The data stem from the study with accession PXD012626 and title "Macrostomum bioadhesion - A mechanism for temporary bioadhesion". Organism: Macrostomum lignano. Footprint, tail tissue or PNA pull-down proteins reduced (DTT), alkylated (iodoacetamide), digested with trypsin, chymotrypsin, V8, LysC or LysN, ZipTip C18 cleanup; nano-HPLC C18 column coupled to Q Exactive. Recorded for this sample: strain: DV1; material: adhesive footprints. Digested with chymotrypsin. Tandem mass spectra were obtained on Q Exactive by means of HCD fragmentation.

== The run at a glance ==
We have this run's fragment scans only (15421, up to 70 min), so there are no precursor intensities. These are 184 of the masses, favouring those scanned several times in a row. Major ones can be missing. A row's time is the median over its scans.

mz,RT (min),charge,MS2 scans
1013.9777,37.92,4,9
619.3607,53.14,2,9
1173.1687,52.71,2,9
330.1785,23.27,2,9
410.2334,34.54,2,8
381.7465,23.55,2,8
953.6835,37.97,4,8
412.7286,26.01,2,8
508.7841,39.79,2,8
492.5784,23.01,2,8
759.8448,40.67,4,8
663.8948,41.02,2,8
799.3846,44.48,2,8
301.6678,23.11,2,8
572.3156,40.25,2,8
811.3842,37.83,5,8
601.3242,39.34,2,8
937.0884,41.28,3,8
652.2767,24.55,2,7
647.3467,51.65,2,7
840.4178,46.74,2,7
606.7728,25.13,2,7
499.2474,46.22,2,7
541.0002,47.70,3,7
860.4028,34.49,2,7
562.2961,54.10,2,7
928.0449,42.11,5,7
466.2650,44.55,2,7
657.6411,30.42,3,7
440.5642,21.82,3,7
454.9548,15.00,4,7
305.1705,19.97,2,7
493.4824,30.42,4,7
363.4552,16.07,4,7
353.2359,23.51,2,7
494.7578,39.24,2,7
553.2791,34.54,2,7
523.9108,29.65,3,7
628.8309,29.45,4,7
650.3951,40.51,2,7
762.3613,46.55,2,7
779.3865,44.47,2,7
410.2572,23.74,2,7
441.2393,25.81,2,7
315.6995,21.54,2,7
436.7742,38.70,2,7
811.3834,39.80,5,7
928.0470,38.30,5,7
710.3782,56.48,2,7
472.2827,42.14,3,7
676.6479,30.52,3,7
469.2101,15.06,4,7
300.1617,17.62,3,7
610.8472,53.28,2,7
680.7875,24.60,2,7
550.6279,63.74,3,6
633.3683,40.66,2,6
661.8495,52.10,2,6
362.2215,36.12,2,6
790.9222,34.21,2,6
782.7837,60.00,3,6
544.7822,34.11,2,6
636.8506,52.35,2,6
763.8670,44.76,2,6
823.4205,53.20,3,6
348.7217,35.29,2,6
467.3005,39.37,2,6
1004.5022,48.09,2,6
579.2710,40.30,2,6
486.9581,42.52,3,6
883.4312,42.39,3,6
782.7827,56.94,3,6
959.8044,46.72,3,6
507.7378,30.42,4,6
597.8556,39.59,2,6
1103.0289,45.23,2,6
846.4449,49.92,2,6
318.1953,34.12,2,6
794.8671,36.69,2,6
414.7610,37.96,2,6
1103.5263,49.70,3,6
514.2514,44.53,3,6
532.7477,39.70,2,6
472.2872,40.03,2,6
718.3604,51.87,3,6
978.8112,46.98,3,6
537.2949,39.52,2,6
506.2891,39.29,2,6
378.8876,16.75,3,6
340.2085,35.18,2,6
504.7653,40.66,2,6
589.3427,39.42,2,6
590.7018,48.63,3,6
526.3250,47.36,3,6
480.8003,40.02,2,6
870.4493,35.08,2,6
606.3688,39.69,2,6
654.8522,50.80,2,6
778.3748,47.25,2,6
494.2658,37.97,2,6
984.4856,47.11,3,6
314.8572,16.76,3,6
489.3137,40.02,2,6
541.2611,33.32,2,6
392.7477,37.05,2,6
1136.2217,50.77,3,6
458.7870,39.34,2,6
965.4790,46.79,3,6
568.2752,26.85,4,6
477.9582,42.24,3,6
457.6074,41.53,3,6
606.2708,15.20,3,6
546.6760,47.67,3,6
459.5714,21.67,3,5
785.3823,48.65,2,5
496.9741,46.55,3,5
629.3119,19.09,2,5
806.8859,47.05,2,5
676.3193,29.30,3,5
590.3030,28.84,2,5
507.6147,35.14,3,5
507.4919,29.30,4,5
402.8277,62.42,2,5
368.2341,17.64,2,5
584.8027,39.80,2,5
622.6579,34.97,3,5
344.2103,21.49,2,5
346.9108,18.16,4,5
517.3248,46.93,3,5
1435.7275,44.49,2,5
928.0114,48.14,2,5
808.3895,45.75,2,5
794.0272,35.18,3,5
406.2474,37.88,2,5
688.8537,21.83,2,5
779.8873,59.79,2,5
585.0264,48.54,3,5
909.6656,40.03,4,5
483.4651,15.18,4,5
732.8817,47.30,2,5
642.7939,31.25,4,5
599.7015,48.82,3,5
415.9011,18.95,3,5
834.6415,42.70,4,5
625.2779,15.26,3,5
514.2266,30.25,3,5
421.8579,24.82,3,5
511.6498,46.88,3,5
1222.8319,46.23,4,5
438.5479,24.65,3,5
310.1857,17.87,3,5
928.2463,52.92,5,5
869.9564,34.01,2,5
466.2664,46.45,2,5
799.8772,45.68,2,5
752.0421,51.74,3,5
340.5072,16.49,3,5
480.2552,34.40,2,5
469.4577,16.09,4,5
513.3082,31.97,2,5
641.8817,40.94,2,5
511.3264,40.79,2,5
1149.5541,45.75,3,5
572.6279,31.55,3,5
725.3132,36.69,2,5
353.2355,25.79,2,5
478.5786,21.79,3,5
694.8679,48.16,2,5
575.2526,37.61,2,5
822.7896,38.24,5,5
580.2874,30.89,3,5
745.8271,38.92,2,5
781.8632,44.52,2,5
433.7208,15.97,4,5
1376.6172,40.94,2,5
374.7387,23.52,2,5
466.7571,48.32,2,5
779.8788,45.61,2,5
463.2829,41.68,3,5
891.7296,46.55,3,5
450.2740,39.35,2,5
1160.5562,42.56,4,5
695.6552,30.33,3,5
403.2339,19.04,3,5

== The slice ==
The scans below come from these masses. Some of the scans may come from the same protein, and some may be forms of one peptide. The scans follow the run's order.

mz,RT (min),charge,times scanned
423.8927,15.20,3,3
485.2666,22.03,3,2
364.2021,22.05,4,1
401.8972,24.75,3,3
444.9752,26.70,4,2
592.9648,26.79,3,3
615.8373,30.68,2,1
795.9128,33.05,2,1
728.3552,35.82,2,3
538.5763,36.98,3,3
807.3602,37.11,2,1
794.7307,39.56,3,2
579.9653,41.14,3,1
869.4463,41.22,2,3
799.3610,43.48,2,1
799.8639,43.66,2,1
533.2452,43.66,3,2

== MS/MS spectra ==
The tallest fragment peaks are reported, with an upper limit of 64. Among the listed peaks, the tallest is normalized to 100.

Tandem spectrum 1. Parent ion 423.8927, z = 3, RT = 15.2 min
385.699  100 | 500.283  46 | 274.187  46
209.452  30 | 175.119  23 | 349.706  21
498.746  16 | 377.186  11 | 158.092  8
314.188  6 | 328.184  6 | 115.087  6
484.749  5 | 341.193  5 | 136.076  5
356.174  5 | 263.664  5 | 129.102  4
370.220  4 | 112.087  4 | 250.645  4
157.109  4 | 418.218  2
Peak annotations: 175.12 y_1; 274.19 y_2; 500.28 y_4; 250.65 y_4++; 370.22 b_3; 263.66 b_4++; 328.18 b_5++; 385.70 b_6++; 498.75 b_8++; 157.11 y_1-H2O; 158.09 y_1-NH3; 377.19 b_6-NH3++; 418.22 prec-NH3+++; 112.09 R-NH3 immonium
Hits:
1. RNVREDPEVR: 0.99

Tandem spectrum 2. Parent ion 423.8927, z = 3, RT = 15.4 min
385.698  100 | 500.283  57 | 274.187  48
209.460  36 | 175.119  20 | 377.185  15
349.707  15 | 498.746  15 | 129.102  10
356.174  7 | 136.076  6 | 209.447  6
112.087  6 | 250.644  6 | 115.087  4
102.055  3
The same precursor as scan 1 and at about the same time. The peaks in common include that scan's b_6++, b_8++, y_1, y_2, y_4 and y_4++.
Peak annotations: 175.12 y_1; 274.19 y_2; 500.28 y_4; 250.64 y_4++; 385.70 b_6++; 498.75 b_8++; 377.19 b_6-NH3++; 102.06 E immonium; 112.09 R-NH3 immonium
Hits:
1. RNVREDPEVR: 0.90

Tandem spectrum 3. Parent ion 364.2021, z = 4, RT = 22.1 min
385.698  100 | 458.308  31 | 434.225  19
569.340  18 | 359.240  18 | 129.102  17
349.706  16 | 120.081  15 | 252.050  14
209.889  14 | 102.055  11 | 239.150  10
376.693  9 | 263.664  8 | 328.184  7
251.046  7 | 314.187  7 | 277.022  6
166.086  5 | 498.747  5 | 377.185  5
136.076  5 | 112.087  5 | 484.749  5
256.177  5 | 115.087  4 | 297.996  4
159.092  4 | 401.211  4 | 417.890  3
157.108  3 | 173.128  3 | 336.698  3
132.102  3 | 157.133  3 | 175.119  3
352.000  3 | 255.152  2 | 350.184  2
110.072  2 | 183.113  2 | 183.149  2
Compared with scan 1, the neutral mass is about 184.12 Da heavier. Recurring here: that scan's b_4++, b_5++, b_6++ and b_8++. Shifted by that mass: scan 1's y_1 to 359.24 (y_3 here), y_2 to 458.31 (y_4 here).
Peak annotations: 359.24 y_3; 458.31 y_4; 263.66 b_4++; 328.18 b_5++; 385.70 b_6++; 434.23 b_7++; 498.75 b_8++; 417.89 b_10+++; 569.34 y_5-H2O; 255.15 b_4-NH3++; 376.69 b_6-H2O++; 377.19 b_6-NH3++; 256.18 int(VR); 102.06 E immonium; 112.09 R-NH3 immonium
Hits:
1. RNVREDPEVRIA: 0.99

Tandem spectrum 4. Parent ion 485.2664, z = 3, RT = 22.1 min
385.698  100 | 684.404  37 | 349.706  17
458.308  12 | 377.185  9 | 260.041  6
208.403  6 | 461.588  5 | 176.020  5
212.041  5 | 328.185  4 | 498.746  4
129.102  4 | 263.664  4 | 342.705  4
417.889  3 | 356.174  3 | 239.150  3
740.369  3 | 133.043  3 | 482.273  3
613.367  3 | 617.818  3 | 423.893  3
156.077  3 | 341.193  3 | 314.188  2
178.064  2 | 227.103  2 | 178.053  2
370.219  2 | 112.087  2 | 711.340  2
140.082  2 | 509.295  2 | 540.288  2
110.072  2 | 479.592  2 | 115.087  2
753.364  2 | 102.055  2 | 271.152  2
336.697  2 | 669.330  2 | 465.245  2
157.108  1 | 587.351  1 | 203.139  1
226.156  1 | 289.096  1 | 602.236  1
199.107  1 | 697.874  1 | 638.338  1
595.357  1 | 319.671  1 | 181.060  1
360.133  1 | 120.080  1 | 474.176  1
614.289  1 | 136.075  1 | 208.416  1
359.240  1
Same neutral mass as scan 3, in a different charge state and at about the same time. Recurring here: that scan's b_4++, b_5++, b_6++, b_8++, y_3 and y_4.
Peak annotations: 203.14 y_2; 359.24 y_3; 458.31 y_4; 587.35 y_5; 684.40 y_6; 342.71 y_6++; 271.15 b_2; 370.22 b_3; 263.66 b_4++; 328.19 b_5++; 385.70 b_6++; 498.75 b_8++; 509.30 b_4-NH3; 638.34 b_5-NH3; 319.67 b_5-NH3++; 753.36 b_6-NH3; 377.19 b_6-NH3++; 617.82 b_10-NH3++; 479.59 prec-NH3+++; 199.11 int(PE-CO); 227.10 int(PE); 482.27 int(PEVR); 595.36 int(PEVRI); 102.06 E immonium; 112.09 R-NH3 immonium
Hits:
1. RNVREDPEVRIA: 0.99

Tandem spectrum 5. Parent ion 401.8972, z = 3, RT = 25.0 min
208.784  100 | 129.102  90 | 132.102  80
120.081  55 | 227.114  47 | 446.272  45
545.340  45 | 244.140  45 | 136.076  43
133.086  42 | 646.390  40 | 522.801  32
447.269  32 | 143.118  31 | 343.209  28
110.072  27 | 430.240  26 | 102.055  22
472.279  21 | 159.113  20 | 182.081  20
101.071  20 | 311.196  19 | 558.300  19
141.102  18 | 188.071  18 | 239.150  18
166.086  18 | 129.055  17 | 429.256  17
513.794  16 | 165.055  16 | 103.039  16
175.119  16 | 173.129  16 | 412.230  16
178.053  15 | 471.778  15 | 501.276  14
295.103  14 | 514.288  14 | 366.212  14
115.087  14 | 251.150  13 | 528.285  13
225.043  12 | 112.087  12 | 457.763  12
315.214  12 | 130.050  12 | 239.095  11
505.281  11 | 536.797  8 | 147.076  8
Peak annotations: 132.10 y_1; 446.27 y_4; 545.34 y_5; 646.39 y_6; 244.14 b_2; 343.21 b_3; 430.24 b_4; 558.30 b_5; 457.76 b_8++; 501.28 b_9++; 536.80 b_10++; 227.11 b_2-NH3; 412.23 b_4-H2O; 528.29 b_10-NH3++; 315.21 a_3; 101.07 Q immonium; 112.09 R-NH3 immonium
Hits:
1. SRVSQTVRSAL: 0.99

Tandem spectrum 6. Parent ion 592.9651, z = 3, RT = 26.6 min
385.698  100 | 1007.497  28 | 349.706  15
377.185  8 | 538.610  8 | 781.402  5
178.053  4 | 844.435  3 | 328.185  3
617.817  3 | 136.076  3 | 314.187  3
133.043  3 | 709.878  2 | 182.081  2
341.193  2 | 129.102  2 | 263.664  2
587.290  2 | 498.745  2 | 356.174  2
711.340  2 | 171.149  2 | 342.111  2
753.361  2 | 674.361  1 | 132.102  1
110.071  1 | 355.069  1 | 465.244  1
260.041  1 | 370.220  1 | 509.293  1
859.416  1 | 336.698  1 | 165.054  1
Relative to scan 3, this peptide measures about 323.09 Da heavier. The peaks in common include that scan's b_4++, b_5++, b_6++ and b_8++. Shifted by that mass: scan 3's y_4 to 781.40 (y_6 here).
Peak annotations: 182.08 y_1; 342.11 y_2; 781.40 y_6; 1007.50 y_8; 370.22 b_3; 263.66 b_4++; 328.19 b_5++; 385.70 b_6++; 498.75 b_8++; 509.29 b_4-NH3; 753.36 b_6-NH3; 377.19 b_6-NH3++; 617.82 b_10-NH3++; 674.36 b_11-NH3++; 709.88 b_12-NH3++; 587.29 prec-NH3+++; 133.04 C(cam) immonium; 136.08 Y immonium
Hits:
1. RNVREDPEVRIAC(cam)Y: 0.99

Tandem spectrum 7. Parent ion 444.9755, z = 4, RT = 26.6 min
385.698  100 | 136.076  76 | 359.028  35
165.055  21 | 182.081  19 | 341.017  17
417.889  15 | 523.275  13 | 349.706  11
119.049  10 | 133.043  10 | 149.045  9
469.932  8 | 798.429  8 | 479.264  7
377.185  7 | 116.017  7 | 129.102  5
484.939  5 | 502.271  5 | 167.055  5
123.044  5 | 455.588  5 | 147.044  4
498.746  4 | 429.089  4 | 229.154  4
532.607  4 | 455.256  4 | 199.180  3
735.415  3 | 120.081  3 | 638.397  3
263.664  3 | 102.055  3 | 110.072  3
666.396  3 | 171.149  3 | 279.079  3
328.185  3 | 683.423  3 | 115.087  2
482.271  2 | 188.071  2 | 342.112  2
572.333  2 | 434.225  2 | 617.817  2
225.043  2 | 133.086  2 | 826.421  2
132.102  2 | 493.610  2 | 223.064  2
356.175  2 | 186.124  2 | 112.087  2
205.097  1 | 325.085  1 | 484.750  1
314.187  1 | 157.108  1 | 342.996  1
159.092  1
Same neutral mass as scan 6, in a different charge state and at about the same time. Shared peaks include that scan's b_4++, b_5++, b_6++, b_8++, y_1 and y_2.
Peak annotations: 182.08 y_1; 342.11 y_2; 263.66 b_4++; 328.19 b_5++; 385.70 b_6++; 434.23 b_7++; 498.75 b_8++; 417.89 b_10+++; 455.59 b_11+++; 479.26 b_12+++; 532.61 b_13+++; 377.19 b_6-NH3++; 617.82 b_10-NH3++; 482.27 int(PEVR); 666.40 int(PEVRIA); 102.06 E immonium; 112.09 R-NH3 immonium; 133.04 C(cam) immonium; 136.08 Y immonium
Hits:
1. RNVREDPEVRIAC(cam)Y: 0.99

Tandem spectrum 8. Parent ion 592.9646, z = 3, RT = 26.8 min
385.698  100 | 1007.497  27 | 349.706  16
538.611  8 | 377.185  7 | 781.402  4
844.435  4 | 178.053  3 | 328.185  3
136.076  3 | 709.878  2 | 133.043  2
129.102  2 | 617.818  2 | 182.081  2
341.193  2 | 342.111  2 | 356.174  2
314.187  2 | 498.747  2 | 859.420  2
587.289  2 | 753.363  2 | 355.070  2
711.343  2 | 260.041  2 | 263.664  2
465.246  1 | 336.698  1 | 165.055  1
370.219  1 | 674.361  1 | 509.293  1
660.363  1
The same neutral mass as scan 7, in a different charge state and at about the same time. Recurring here: scan 7's b_4++, b_5++, b_6++, b_8++, y_1 and y_2.
Peak annotations: 182.08 y_1; 342.11 y_2; 781.40 y_6; 1007.50 y_8; 370.22 b_3; 263.66 b_4++; 328.19 b_5++; 385.70 b_6++; 498.75 b_8++; 509.29 b_4-NH3; 753.36 b_6-NH3; 377.19 b_6-NH3++; 617.82 b_10-NH3++; 674.36 b_11-NH3++; 709.88 b_12-NH3++; 587.29 prec-NH3+++; 133.04 C(cam) immonium; 136.08 Y immonium
Hits:
1. RNVREDPEVRIAC(cam)Y: 0.99

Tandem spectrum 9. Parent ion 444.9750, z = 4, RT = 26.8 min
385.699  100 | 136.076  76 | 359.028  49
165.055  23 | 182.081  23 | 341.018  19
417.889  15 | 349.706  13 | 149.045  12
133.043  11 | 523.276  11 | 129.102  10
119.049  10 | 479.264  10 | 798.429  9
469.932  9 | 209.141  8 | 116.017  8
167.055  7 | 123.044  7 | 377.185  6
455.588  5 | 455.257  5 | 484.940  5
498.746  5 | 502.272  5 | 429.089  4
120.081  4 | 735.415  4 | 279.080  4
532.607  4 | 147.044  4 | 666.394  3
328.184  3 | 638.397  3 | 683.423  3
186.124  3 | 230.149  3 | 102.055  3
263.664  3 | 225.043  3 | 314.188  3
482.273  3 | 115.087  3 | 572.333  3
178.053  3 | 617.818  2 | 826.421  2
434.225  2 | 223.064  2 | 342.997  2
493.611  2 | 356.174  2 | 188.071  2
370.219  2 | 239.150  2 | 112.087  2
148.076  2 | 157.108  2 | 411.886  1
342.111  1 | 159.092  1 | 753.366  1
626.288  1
The same neutral mass as scan 8, in a different charge state and at about the same time. Recurring here: scan 8's b_3, b_4++, b_5++, b_6++, b_8++, y_1 and y_2.
Peak annotations: 182.08 y_1; 342.11 y_2; 626.29 y_10++; 370.22 b_3; 263.66 b_4++; 328.18 b_5++; 385.70 b_6++; 434.23 b_7++; 498.75 b_8++; 417.89 b_10+++; 455.59 b_11+++; 479.26 b_12+++; 532.61 b_13+++; 753.37 b_6-NH3; 377.19 b_6-NH3++; 617.82 b_10-NH3++; 482.27 int(PEVR); 666.39 int(PEVRIA); 102.06 E immonium; 112.09 R-NH3 immonium; 133.04 C(cam) immonium; 136.08 Y immonium
Hits:
1. RNVREDPEVRIAC(cam)Y: 0.99

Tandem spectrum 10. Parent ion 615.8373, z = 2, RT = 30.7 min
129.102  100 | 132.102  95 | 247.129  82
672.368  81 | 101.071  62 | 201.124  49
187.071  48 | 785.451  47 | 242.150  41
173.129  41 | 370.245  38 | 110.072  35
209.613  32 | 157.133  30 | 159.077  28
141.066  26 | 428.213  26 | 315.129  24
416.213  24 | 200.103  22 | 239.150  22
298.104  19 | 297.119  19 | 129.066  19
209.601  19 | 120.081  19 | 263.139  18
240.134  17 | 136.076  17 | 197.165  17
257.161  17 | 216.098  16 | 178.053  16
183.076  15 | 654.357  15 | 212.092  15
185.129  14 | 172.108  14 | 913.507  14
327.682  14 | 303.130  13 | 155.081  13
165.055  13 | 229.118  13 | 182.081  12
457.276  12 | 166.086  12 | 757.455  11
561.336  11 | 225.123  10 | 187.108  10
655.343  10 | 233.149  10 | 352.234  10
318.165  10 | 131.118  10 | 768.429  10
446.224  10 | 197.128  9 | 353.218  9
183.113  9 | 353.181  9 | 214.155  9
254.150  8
Peak annotations: 132.10 y_1; 247.13 y_2; 318.17 y_3; 446.22 y_4; 257.16 b_2; 370.25 b_3; 457.28 b_4; 672.37 b_6; 785.45 b_7; 913.51 b_8; 229.12 y_2-H2O; 428.21 y_4-H2O; 239.15 b_2-H2O; 240.13 b_2-NH3; 352.23 b_3-H2O; 353.22 b_3-NH3; 654.36 b_6-H2O; 655.34 b_6-NH3; 327.68 b_6-H2O++; 768.43 b_7-NH3; 757.46 a_7; 303.13 int(SSQ); 315.13 int(QAD); 416.21 int(QISS); 101.07 Q immonium
Hits:
1. KQISSQIQADL: 0.99

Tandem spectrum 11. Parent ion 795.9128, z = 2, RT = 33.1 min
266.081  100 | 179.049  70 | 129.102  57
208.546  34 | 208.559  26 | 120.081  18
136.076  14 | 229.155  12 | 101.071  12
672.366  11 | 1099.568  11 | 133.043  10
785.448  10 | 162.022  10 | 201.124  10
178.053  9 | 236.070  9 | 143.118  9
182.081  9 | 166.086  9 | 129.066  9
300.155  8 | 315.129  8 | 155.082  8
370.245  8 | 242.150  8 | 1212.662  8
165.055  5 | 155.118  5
Compared with scan 10, this peptide measures about 360.15 Da heavier. Recurring here: scan 10's b_3, b_6 and b_7.
Peak annotations: 179.05 y_1; 266.08 y_2; 370.25 b_3; 672.37 b_6; 785.45 b_7; 1099.57 b_10; 1212.66 b_11; 201.12 int(IS); 242.15 int(QI); 300.16 int(ADL); 315.13 int(QAD); 101.07 Q immonium; 133.04 C(cam) immonium
Hits:
1. KQISSQIQADLISC(cam): 0.99

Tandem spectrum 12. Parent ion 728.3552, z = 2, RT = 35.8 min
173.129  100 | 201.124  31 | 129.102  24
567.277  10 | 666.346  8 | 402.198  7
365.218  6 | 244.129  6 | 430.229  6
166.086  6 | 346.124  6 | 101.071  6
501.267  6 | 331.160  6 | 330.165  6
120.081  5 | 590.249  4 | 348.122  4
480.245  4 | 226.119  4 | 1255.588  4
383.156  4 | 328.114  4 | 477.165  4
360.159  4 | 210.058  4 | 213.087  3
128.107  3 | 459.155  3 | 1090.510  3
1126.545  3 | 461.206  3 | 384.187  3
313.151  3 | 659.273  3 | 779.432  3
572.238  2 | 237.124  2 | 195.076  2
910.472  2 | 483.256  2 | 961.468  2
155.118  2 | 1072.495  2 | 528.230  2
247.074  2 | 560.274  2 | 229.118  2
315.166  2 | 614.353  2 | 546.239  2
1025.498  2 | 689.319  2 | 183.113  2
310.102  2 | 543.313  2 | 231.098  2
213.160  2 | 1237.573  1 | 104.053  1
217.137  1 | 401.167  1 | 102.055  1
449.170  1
Peak annotations: 166.09 y_1; 237.12 y_2; 365.22 y_3; 480.25 y_4; 567.28 y_5; 666.35 y_6; 779.43 y_7; 910.47 y_8; 1025.50 y_9; 1126.55 y_10; 1255.59 y_11; 201.12 b_2; 330.17 b_3; 546.24 b_5; 1237.57 y_11-H2O; 183.11 b_2-H2O; 528.23 b_5-H2O; 659.27 b_6-H2O; 173.13 a_2; 213.09 int(ET-H2O); 213.16 int(IV); 229.12 int(VE); 231.10 int(ET); 244.13 int(DK); 247.07 int(DM); 313.15 int(SDK-H2O); 315.17 int(DKA); 328.11 int(ETD-H2O); 331.16 int(SDK); 346.12 int(ETD); 348.12 int(TDM); 360.16 int(DMI); 402.20 int(SDKA); 430.23 int(VSDK); 461.21 int(TDMI); 477.17 int(ETDM); 102.06 E immonium; 104.05 M immonium; 120.08 F immonium
Hits:
1. TVETDMIVSDKAF: 0.99

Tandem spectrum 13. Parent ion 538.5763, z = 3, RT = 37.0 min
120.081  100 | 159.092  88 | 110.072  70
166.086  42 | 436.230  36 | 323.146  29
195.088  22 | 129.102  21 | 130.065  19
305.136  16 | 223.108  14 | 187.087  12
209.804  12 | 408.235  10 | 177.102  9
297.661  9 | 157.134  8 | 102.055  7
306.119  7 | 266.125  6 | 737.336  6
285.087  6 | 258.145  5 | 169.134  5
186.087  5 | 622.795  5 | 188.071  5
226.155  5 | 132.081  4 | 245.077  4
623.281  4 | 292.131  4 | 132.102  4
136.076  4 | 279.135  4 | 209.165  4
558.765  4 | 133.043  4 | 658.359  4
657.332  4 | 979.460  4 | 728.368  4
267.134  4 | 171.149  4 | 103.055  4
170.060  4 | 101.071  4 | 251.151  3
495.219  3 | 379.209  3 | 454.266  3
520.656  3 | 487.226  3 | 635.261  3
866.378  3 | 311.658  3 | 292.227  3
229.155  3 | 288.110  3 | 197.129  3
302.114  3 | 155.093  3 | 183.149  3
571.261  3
Peak annotations: 166.09 y_1; 223.11 y_2; 635.26 y_5; 195.09 b_2; 323.15 b_3; 436.23 b_4; 311.66 b_5++; 737.34 b_6; 866.38 b_7; 979.46 b_8; 558.77 b_9++; 622.80 b_10++; 571.26 y_5-CH4SO; 305.14 b_3-H2O; 306.12 b_3-NH3; 408.24 a_4; 186.09 int(GQ); 245.08 int(DE); 251.15 int(LH); 266.13 int(HQ); 302.11 int(WD); 379.21 int(LHQ); 495.22 int(DELH); 101.07 Q immonium; 102.06 E immonium; 110.07 H immonium; 120.08 F immonium; 159.09 W immonium
Hits:
1. HGQLWDELHQM(ox)GF: 0.99

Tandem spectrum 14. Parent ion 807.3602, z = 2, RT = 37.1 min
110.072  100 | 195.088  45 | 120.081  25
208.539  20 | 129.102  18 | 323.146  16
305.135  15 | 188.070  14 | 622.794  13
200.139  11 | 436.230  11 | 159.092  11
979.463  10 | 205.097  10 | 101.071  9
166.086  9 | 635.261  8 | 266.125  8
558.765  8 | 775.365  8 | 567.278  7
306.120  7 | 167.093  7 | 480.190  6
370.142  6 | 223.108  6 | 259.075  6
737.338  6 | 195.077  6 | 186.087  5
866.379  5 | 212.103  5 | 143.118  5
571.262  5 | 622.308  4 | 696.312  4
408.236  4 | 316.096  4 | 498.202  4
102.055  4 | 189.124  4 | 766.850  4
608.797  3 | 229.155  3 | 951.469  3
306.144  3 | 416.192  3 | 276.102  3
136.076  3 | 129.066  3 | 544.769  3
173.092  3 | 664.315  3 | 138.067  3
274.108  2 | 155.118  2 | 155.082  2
Same neutral mass as scan 13, in a different charge state and at about the same time. The peaks in common include scan 13's b_6, b_7, b_8, b_9++, b_10++, y_1, y_2 and y_5.
Peak annotations: 166.09 y_1; 223.11 y_2; 370.14 y_3; 498.20 y_4; 635.26 y_5; 195.09 b_2; 323.15 b_3; 436.23 b_4; 622.31 b_5; 737.34 b_6; 866.38 b_7; 979.46 b_8; 558.77 b_9++; 622.79 b_10++; 696.31 b_11++; 205.10 y_2-H2O; 306.14 y_3-CH4SO; 480.19 y_4-H2O; 571.26 y_5-CH4SO; 305.14 b_3-H2O; 306.12 b_3-NH3; 167.09 a_2; 408.24 a_4; 951.47 a_8; 775.37 prec-CH4SO++; 186.09 int(GQ); 266.13 int(HQ); 276.10 int(QM(ox)); 101.07 Q immonium; 102.06 E immonium; 110.07 H immonium; 120.08 F immonium; 159.09 W immonium
Hits:
1. HGQLWDELHQM(ox)GF: 0.99

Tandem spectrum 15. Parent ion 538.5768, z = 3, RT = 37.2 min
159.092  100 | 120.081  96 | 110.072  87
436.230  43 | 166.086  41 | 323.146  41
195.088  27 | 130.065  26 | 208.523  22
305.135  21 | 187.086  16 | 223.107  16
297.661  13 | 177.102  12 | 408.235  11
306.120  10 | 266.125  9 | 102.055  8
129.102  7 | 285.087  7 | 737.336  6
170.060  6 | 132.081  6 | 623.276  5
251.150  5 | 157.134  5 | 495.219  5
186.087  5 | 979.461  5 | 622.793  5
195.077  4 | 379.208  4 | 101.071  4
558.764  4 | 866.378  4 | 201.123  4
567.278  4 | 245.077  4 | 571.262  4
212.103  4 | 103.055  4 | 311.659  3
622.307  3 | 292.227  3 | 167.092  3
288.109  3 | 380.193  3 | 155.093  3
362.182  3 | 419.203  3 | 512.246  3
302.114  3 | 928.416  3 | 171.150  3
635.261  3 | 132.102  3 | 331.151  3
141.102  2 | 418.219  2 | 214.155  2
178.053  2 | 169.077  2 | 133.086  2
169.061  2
The same precursor as scan 13 and at about the same time. The peaks in common include scan 13's b_6, b_7, b_8, b_9++, b_10++, y_1, y_2 and y_5.
Peak annotations: 166.09 y_1; 223.11 y_2; 635.26 y_5; 195.09 b_2; 323.15 b_3; 436.23 b_4; 622.31 b_5; 311.66 b_5++; 737.34 b_6; 866.38 b_7; 979.46 b_8; 558.76 b_9++; 622.79 b_10++; 571.26 y_5-CH4SO; 928.42 y_8-CH4SO; 305.14 b_3-H2O; 306.12 b_3-NH3; 418.22 b_4-H2O; 419.20 b_4-NH3; 167.09 a_2; 408.24 a_4; 186.09 int(GQ); 245.08 int(DE); 251.15 int(LH); 266.13 int(HQ); 302.11 int(WD); 362.18 int(ELH-H2O); 379.21 int(LHQ); 380.19 int(ELH); 495.22 int(DELH); 101.07 Q immonium; 102.06 E immonium; 110.07 H immonium; 120.08 F immonium; 159.09 W immonium
Hits:
1. HGQLWDELHQM(ox)GF: 0.99

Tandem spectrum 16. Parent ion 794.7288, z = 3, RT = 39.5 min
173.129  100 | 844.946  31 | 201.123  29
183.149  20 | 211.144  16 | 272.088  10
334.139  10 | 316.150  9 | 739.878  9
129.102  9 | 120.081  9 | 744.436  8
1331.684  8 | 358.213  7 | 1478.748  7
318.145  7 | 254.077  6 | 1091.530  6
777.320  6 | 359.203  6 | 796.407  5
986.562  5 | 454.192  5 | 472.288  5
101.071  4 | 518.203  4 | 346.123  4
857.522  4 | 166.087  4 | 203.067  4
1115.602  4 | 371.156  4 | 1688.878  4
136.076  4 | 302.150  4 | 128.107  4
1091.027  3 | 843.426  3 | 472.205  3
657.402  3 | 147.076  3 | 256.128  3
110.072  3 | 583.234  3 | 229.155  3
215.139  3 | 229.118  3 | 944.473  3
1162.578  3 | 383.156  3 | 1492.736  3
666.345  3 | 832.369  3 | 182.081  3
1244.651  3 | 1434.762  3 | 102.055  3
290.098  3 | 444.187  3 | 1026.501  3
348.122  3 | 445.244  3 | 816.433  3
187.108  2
Peak annotations: 166.09 y_1; 843.43 y_6; 944.47 y_7; 1162.58 y_9; 1492.74 y_12; 796.41 y_13++; 1026.50 y_17++; 1091.03 y_18++; 201.12 b_2; 173.13 a_2; 346.12 int(ETD); 348.12 int(TDM); 102.06 E immonium; 110.07 H immonium; 120.08 F immonium; 1091.53 y_18++ isotope
Hits:
1. TVETDMIVSDKAFTPRWTHF via the M+1 peak: 0.90

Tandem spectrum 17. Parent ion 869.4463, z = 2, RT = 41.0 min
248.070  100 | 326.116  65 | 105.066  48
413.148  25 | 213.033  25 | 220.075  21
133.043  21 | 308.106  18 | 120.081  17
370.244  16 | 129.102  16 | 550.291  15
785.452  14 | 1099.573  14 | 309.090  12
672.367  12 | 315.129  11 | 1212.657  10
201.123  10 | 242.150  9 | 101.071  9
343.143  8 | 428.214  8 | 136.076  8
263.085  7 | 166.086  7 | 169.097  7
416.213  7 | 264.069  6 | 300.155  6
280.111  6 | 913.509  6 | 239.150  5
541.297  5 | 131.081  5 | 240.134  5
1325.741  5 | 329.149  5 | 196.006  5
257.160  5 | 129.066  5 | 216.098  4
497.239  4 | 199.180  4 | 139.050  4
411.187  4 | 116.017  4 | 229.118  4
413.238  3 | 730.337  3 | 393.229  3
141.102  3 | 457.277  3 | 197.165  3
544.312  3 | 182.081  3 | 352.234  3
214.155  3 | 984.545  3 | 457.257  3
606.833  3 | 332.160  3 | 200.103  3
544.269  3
Against scan 11, the neutral mass is about 147.07 Da heavier. The peaks in common include that scan's b_3, b_6, b_7, b_10 and b_11. Shifted by that mass: scan 11's y_1 to 326.12 (y_2 here), y_2 to 413.15 (y_3 here).
Peak annotations: 166.09 y_1; 326.12 y_2; 413.15 y_3; 257.16 b_2; 370.24 b_3; 457.28 b_4; 544.31 b_5; 672.37 b_6; 785.45 b_7; 393.23 b_7++; 913.51 b_8; 457.26 b_8++; 984.55 b_9; 1099.57 b_10; 550.29 b_10++; 1212.66 b_11; 606.83 b_11++; 1325.74 b_12; 308.11 y_2-H2O; 239.15 b_2-H2O; 240.13 b_2-NH3; 352.23 b_3-H2O; 300.16 int(ADL); 315.13 int(QAD); 413.24 int(ADLI); 416.21 int(QISS); 428.21 int(IQAD); 101.07 Q immonium; 120.08 F immonium; 133.04 C(cam) immonium
Hits:
1. KQISSQIQADLISC(cam)F: 0.99

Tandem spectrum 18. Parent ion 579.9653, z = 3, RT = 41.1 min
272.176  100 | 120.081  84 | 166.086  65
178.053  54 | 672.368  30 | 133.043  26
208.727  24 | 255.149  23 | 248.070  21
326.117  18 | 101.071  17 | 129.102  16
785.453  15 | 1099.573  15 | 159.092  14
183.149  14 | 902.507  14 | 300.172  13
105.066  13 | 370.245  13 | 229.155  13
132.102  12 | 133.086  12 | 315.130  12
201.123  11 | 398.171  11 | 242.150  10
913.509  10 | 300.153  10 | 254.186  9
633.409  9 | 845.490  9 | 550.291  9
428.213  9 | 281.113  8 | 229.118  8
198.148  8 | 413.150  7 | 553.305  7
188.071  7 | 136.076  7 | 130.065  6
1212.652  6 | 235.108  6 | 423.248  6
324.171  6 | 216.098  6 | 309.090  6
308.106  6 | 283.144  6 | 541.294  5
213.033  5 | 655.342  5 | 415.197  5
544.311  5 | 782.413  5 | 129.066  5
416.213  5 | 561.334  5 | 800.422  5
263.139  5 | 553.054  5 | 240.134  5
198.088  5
The same neutral mass as scan 17, in a different charge state and at about the same time. The peaks in common include that scan's b_7, b_8, b_10, b_10++, b_11, y_1, y_2 and y_3.
Peak annotations: 166.09 y_1; 326.12 y_2; 413.15 y_3; 370.25 b_3; 544.31 b_5; 672.37 b_6; 785.45 b_7; 913.51 b_8; 1099.57 b_10; 550.29 b_10++; 1212.65 b_11; 308.11 y_2-H2O; 240.13 b_2-NH3; 120.08 b_2-H2O++; 655.34 b_6-NH3; 300.15 int(ADL); 315.13 int(QAD); 416.21 int(QISS); 428.21 int(IQAD); 101.07 Q immonium; 133.04 C(cam) immonium
Hits:
1. KQISSQIQADLISC(cam)F: 0.99

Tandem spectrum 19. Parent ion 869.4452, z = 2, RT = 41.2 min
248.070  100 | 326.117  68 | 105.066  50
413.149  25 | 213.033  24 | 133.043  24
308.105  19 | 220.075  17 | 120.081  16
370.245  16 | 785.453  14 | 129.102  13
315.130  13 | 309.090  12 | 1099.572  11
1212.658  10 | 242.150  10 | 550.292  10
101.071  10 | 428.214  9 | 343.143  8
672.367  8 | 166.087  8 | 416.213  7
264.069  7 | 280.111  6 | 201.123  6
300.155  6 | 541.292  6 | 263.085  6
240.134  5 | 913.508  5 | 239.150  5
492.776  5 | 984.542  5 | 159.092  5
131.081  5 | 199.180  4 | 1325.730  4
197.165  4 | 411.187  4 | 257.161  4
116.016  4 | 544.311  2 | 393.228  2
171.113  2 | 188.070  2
Same neutral mass as scan 18, at another charge and at about the same time. Recurring here: that scan's b_7, b_8, b_10, b_10++, b_11, y_1, y_2 and y_3.
Peak annotations: 166.09 y_1; 326.12 y_2; 413.15 y_3; 257.16 b_2; 370.25 b_3; 544.31 b_5; 672.37 b_6; 785.45 b_7; 393.23 b_7++; 913.51 b_8; 984.54 b_9; 492.78 b_9++; 1099.57 b_10; 550.29 b_10++; 1212.66 b_11; 1325.73 b_12; 308.11 y_2-H2O; 239.15 b_2-H2O; 240.13 b_2-NH3; 300.16 int(ADL); 315.13 int(QAD); 416.21 int(QISS); 428.21 int(IQAD); 101.07 Q immonium; 120.08 F immonium; 133.04 C(cam) immonium
Hits:
1. KQISSQIQADLISC(cam)F: 0.99

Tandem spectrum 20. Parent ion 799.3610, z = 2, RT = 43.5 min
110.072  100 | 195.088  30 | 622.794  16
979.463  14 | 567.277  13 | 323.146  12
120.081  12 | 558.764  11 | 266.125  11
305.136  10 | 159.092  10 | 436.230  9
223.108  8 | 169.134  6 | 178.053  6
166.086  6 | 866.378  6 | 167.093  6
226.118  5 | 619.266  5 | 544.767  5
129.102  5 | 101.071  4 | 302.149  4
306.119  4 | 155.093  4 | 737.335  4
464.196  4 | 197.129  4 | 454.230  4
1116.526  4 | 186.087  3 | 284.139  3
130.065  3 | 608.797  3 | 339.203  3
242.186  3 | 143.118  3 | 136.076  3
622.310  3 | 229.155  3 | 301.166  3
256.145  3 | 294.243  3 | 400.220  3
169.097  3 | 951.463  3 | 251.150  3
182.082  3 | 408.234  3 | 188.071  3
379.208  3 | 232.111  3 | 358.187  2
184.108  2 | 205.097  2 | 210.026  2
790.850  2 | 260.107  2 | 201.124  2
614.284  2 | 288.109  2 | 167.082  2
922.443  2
Compared with scan 14, the neutral mass is about 16.00 Da lighter. Recurring here: scan 14's b_5, b_6, b_7, b_8, b_9++, b_10++, y_1 and y_2. Shifted by that mass: that scan's y_5 to 619.27.
Peak annotations: 166.09 y_1; 223.11 y_2; 619.27 y_5; 195.09 b_2; 323.15 b_3; 436.23 b_4; 622.31 b_5; 737.34 b_6; 866.38 b_7; 979.46 b_8; 1116.53 b_9; 558.76 b_9++; 622.79 b_10++; 205.10 y_2-H2O; 464.20 y_4-H2O; 305.14 b_3-H2O; 306.12 b_3-NH3; 614.28 b_10-NH3++; 167.09 a_2; 408.23 a_4; 951.46 a_8; 790.85 prec-NH3++; 186.09 int(GQ); 232.11 int(QM-CO); 251.15 int(LH); 260.11 int(QM); 266.13 int(HQ); 379.21 int(LHQ); 101.07 Q immonium; 110.07 H immonium; 120.08 F immonium; 159.09 W immonium
Hits:
1. HGQLWDELHQMGF: 0.99

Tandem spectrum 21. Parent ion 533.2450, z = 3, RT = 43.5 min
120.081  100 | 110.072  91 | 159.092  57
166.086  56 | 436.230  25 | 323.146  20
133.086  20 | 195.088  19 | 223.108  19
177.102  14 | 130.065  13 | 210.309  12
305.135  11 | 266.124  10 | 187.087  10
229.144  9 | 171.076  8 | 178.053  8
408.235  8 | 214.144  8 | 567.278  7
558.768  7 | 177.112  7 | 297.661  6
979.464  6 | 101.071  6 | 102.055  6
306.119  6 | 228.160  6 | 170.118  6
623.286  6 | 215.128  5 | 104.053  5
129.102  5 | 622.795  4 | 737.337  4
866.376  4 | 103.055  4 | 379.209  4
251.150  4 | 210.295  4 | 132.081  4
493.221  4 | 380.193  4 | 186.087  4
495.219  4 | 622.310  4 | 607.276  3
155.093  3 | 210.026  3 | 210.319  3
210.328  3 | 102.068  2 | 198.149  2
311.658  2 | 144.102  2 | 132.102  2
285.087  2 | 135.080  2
The same neutral mass as scan 20, in a different charge state and at about the same time. Recurring here: scan 20's b_5, b_6, b_7, b_8, b_9++, b_10++, y_1 and y_2.
Peak annotations: 166.09 y_1; 223.11 y_2; 195.09 b_2; 323.15 b_3; 436.23 b_4; 622.31 b_5; 311.66 b_5++; 737.34 b_6; 866.38 b_7; 979.46 b_8; 558.77 b_9++; 622.80 b_10++; 305.14 b_3-H2O; 306.12 b_3-NH3; 408.24 a_4; 186.09 int(GQ); 251.15 int(LH); 266.12 int(HQ); 379.21 int(LHQ); 380.19 int(ELH); 495.22 int(DELH); 101.07 Q immonium; 102.06 E immonium; 104.05 M immonium; 110.07 H immonium; 120.08 F immonium; 159.09 W immonium
Hits:
1. HGQLWDELHQMGF: 0.99

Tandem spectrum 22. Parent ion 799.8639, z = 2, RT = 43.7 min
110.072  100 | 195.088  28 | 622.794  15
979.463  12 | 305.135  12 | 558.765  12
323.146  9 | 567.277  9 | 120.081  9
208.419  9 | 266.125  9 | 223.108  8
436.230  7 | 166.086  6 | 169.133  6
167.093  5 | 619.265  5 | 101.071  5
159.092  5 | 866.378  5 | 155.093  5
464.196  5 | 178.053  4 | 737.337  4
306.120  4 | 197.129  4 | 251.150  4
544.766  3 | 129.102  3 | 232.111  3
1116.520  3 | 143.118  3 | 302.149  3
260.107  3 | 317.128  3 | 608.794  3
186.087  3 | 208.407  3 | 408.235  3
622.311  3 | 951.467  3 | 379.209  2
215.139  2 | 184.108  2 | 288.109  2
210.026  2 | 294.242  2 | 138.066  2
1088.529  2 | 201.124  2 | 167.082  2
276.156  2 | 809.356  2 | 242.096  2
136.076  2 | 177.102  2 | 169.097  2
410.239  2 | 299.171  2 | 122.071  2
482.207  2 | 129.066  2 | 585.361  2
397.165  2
Peak annotations: 166.09 y_1; 223.11 y_2; 482.21 y_4; 619.27 y_5; 195.09 b_2; 323.15 b_3; 436.23 b_4; 622.31 b_5; 737.34 b_6; 866.38 b_7; 979.46 b_8; 1116.52 b_9; 558.77 b_9++; 622.79 b_10++; 464.20 y_4-H2O; 305.14 b_3-H2O; 306.12 b_3-NH3; 167.09 a_2; 408.24 a_4; 951.47 a_8; 1088.53 a_9; 186.09 int(GQ); 232.11 int(QM-CO); 251.15 int(LH); 260.11 int(QM); 266.13 int(HQ); 299.17 int(GQL); 317.13 int(QMG); 379.21 int(LHQ); 397.17 int(HQM); 101.07 Q immonium; 110.07 H immonium; 120.08 F immonium; 159.09 W immonium
Hits:
1. HGQLWDELHQMGF via the M+1 peak: 0.99

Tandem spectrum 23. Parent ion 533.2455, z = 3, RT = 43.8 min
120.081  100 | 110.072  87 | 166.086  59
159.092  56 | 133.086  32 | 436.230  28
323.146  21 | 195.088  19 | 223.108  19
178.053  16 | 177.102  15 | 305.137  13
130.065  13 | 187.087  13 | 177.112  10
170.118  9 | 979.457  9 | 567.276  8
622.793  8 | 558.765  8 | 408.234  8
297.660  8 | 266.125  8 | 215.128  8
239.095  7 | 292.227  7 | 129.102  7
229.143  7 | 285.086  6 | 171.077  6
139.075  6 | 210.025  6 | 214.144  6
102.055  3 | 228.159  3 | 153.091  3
The same precursor as scan 21 and at about the same time. Shared peaks include that scan's b_2, b_3, b_4, b_8, b_9++, b_10++, y_1 and y_2.
Peak annotations: 166.09 y_1; 223.11 y_2; 195.09 b_2; 323.15 b_3; 436.23 b_4; 979.46 b_8; 558.77 b_9++; 622.79 b_10++; 305.14 b_3-H2O; 408.23 a_4; 266.13 int(HQ); 102.06 E immonium; 110.07 H immonium; 120.08 F immonium; 159.09 W immonium
Hits:
1. HGQLWDELHQMGF: 0.99

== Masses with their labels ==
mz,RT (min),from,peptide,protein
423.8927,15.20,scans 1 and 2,RNVREDPEVR,Vitellogenin domain-containing protein (A0A1I8JCU4)
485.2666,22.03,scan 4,RNVREDPEVRIA,Vitellogenin domain-containing protein (A0A1I8JCU4)
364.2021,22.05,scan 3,RNVREDPEVRIA,Vitellogenin domain-containing protein (A0A1I8JCU4)
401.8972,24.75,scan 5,SRVSQTVRSAL,Vitellogenin domain-containing protein (A0A1I8JCU4)
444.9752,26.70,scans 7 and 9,RNVREDPEVRIAC(cam)Y,Vitellogenin domain-containing protein (A0A1I8JCU4)
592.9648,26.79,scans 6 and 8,RNVREDPEVRIAC(cam)Y,Vitellogenin domain-containing protein (A0A1I8JCU4)
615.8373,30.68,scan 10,KQISSQIQADL,Vitellogenin domain-containing protein (A0A1I8JCU4)
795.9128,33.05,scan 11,KQISSQIQADLISC(cam),Vitellogenin domain-containing protein (A0A1I8JCU4)
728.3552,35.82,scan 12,TVETDMIVSDKAF,Vitellogenin domain-containing protein (A0A1I8JCU4)
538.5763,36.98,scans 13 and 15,HGQLWDELHQM(ox)GF,Vitellogenin domain-containing protein (A0A1I8JCU4)
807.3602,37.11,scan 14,HGQLWDELHQM(ox)GF,Vitellogenin domain-containing protein (A0A1I8JCU4)
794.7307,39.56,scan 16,TVETDMIVSDKAFTPRWTHF via the M+1 peak,Vitellogenin domain-containing protein (A0A1I8JCU4)
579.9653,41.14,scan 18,KQISSQIQADLISC(cam)F,Vitellogenin domain-containing protein (A0A1I8JCU4)
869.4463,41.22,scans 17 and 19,KQISSQIQADLISC(cam)F,Vitellogenin domain-containing protein (A0A1I8JCU4)
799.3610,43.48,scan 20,HGQLWDELHQMGF,Vitellogenin domain-containing protein (A0A1I8JCU4)
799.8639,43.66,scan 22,HGQLWDELHQMGF via the M+1 peak,Vitellogenin domain-containing protein (A0A1I8JCU4)
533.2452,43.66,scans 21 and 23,HGQLWDELHQMGF,Vitellogenin domain-containing protein (A0A1I8JCU4)

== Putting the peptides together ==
- Scans 1, 2, 3, 4, 5, 6, 7, 8, 9, 10, 11, 12, 13, 14, 15, 16, 17, 18, 19, 20, 21, 22 and 23: 10 peptides of Vitellogenin domain-containing protein (A0A1I8JCU4). These scans cover residues 649-677, 726-736 and 754-786 of its 2081 residues.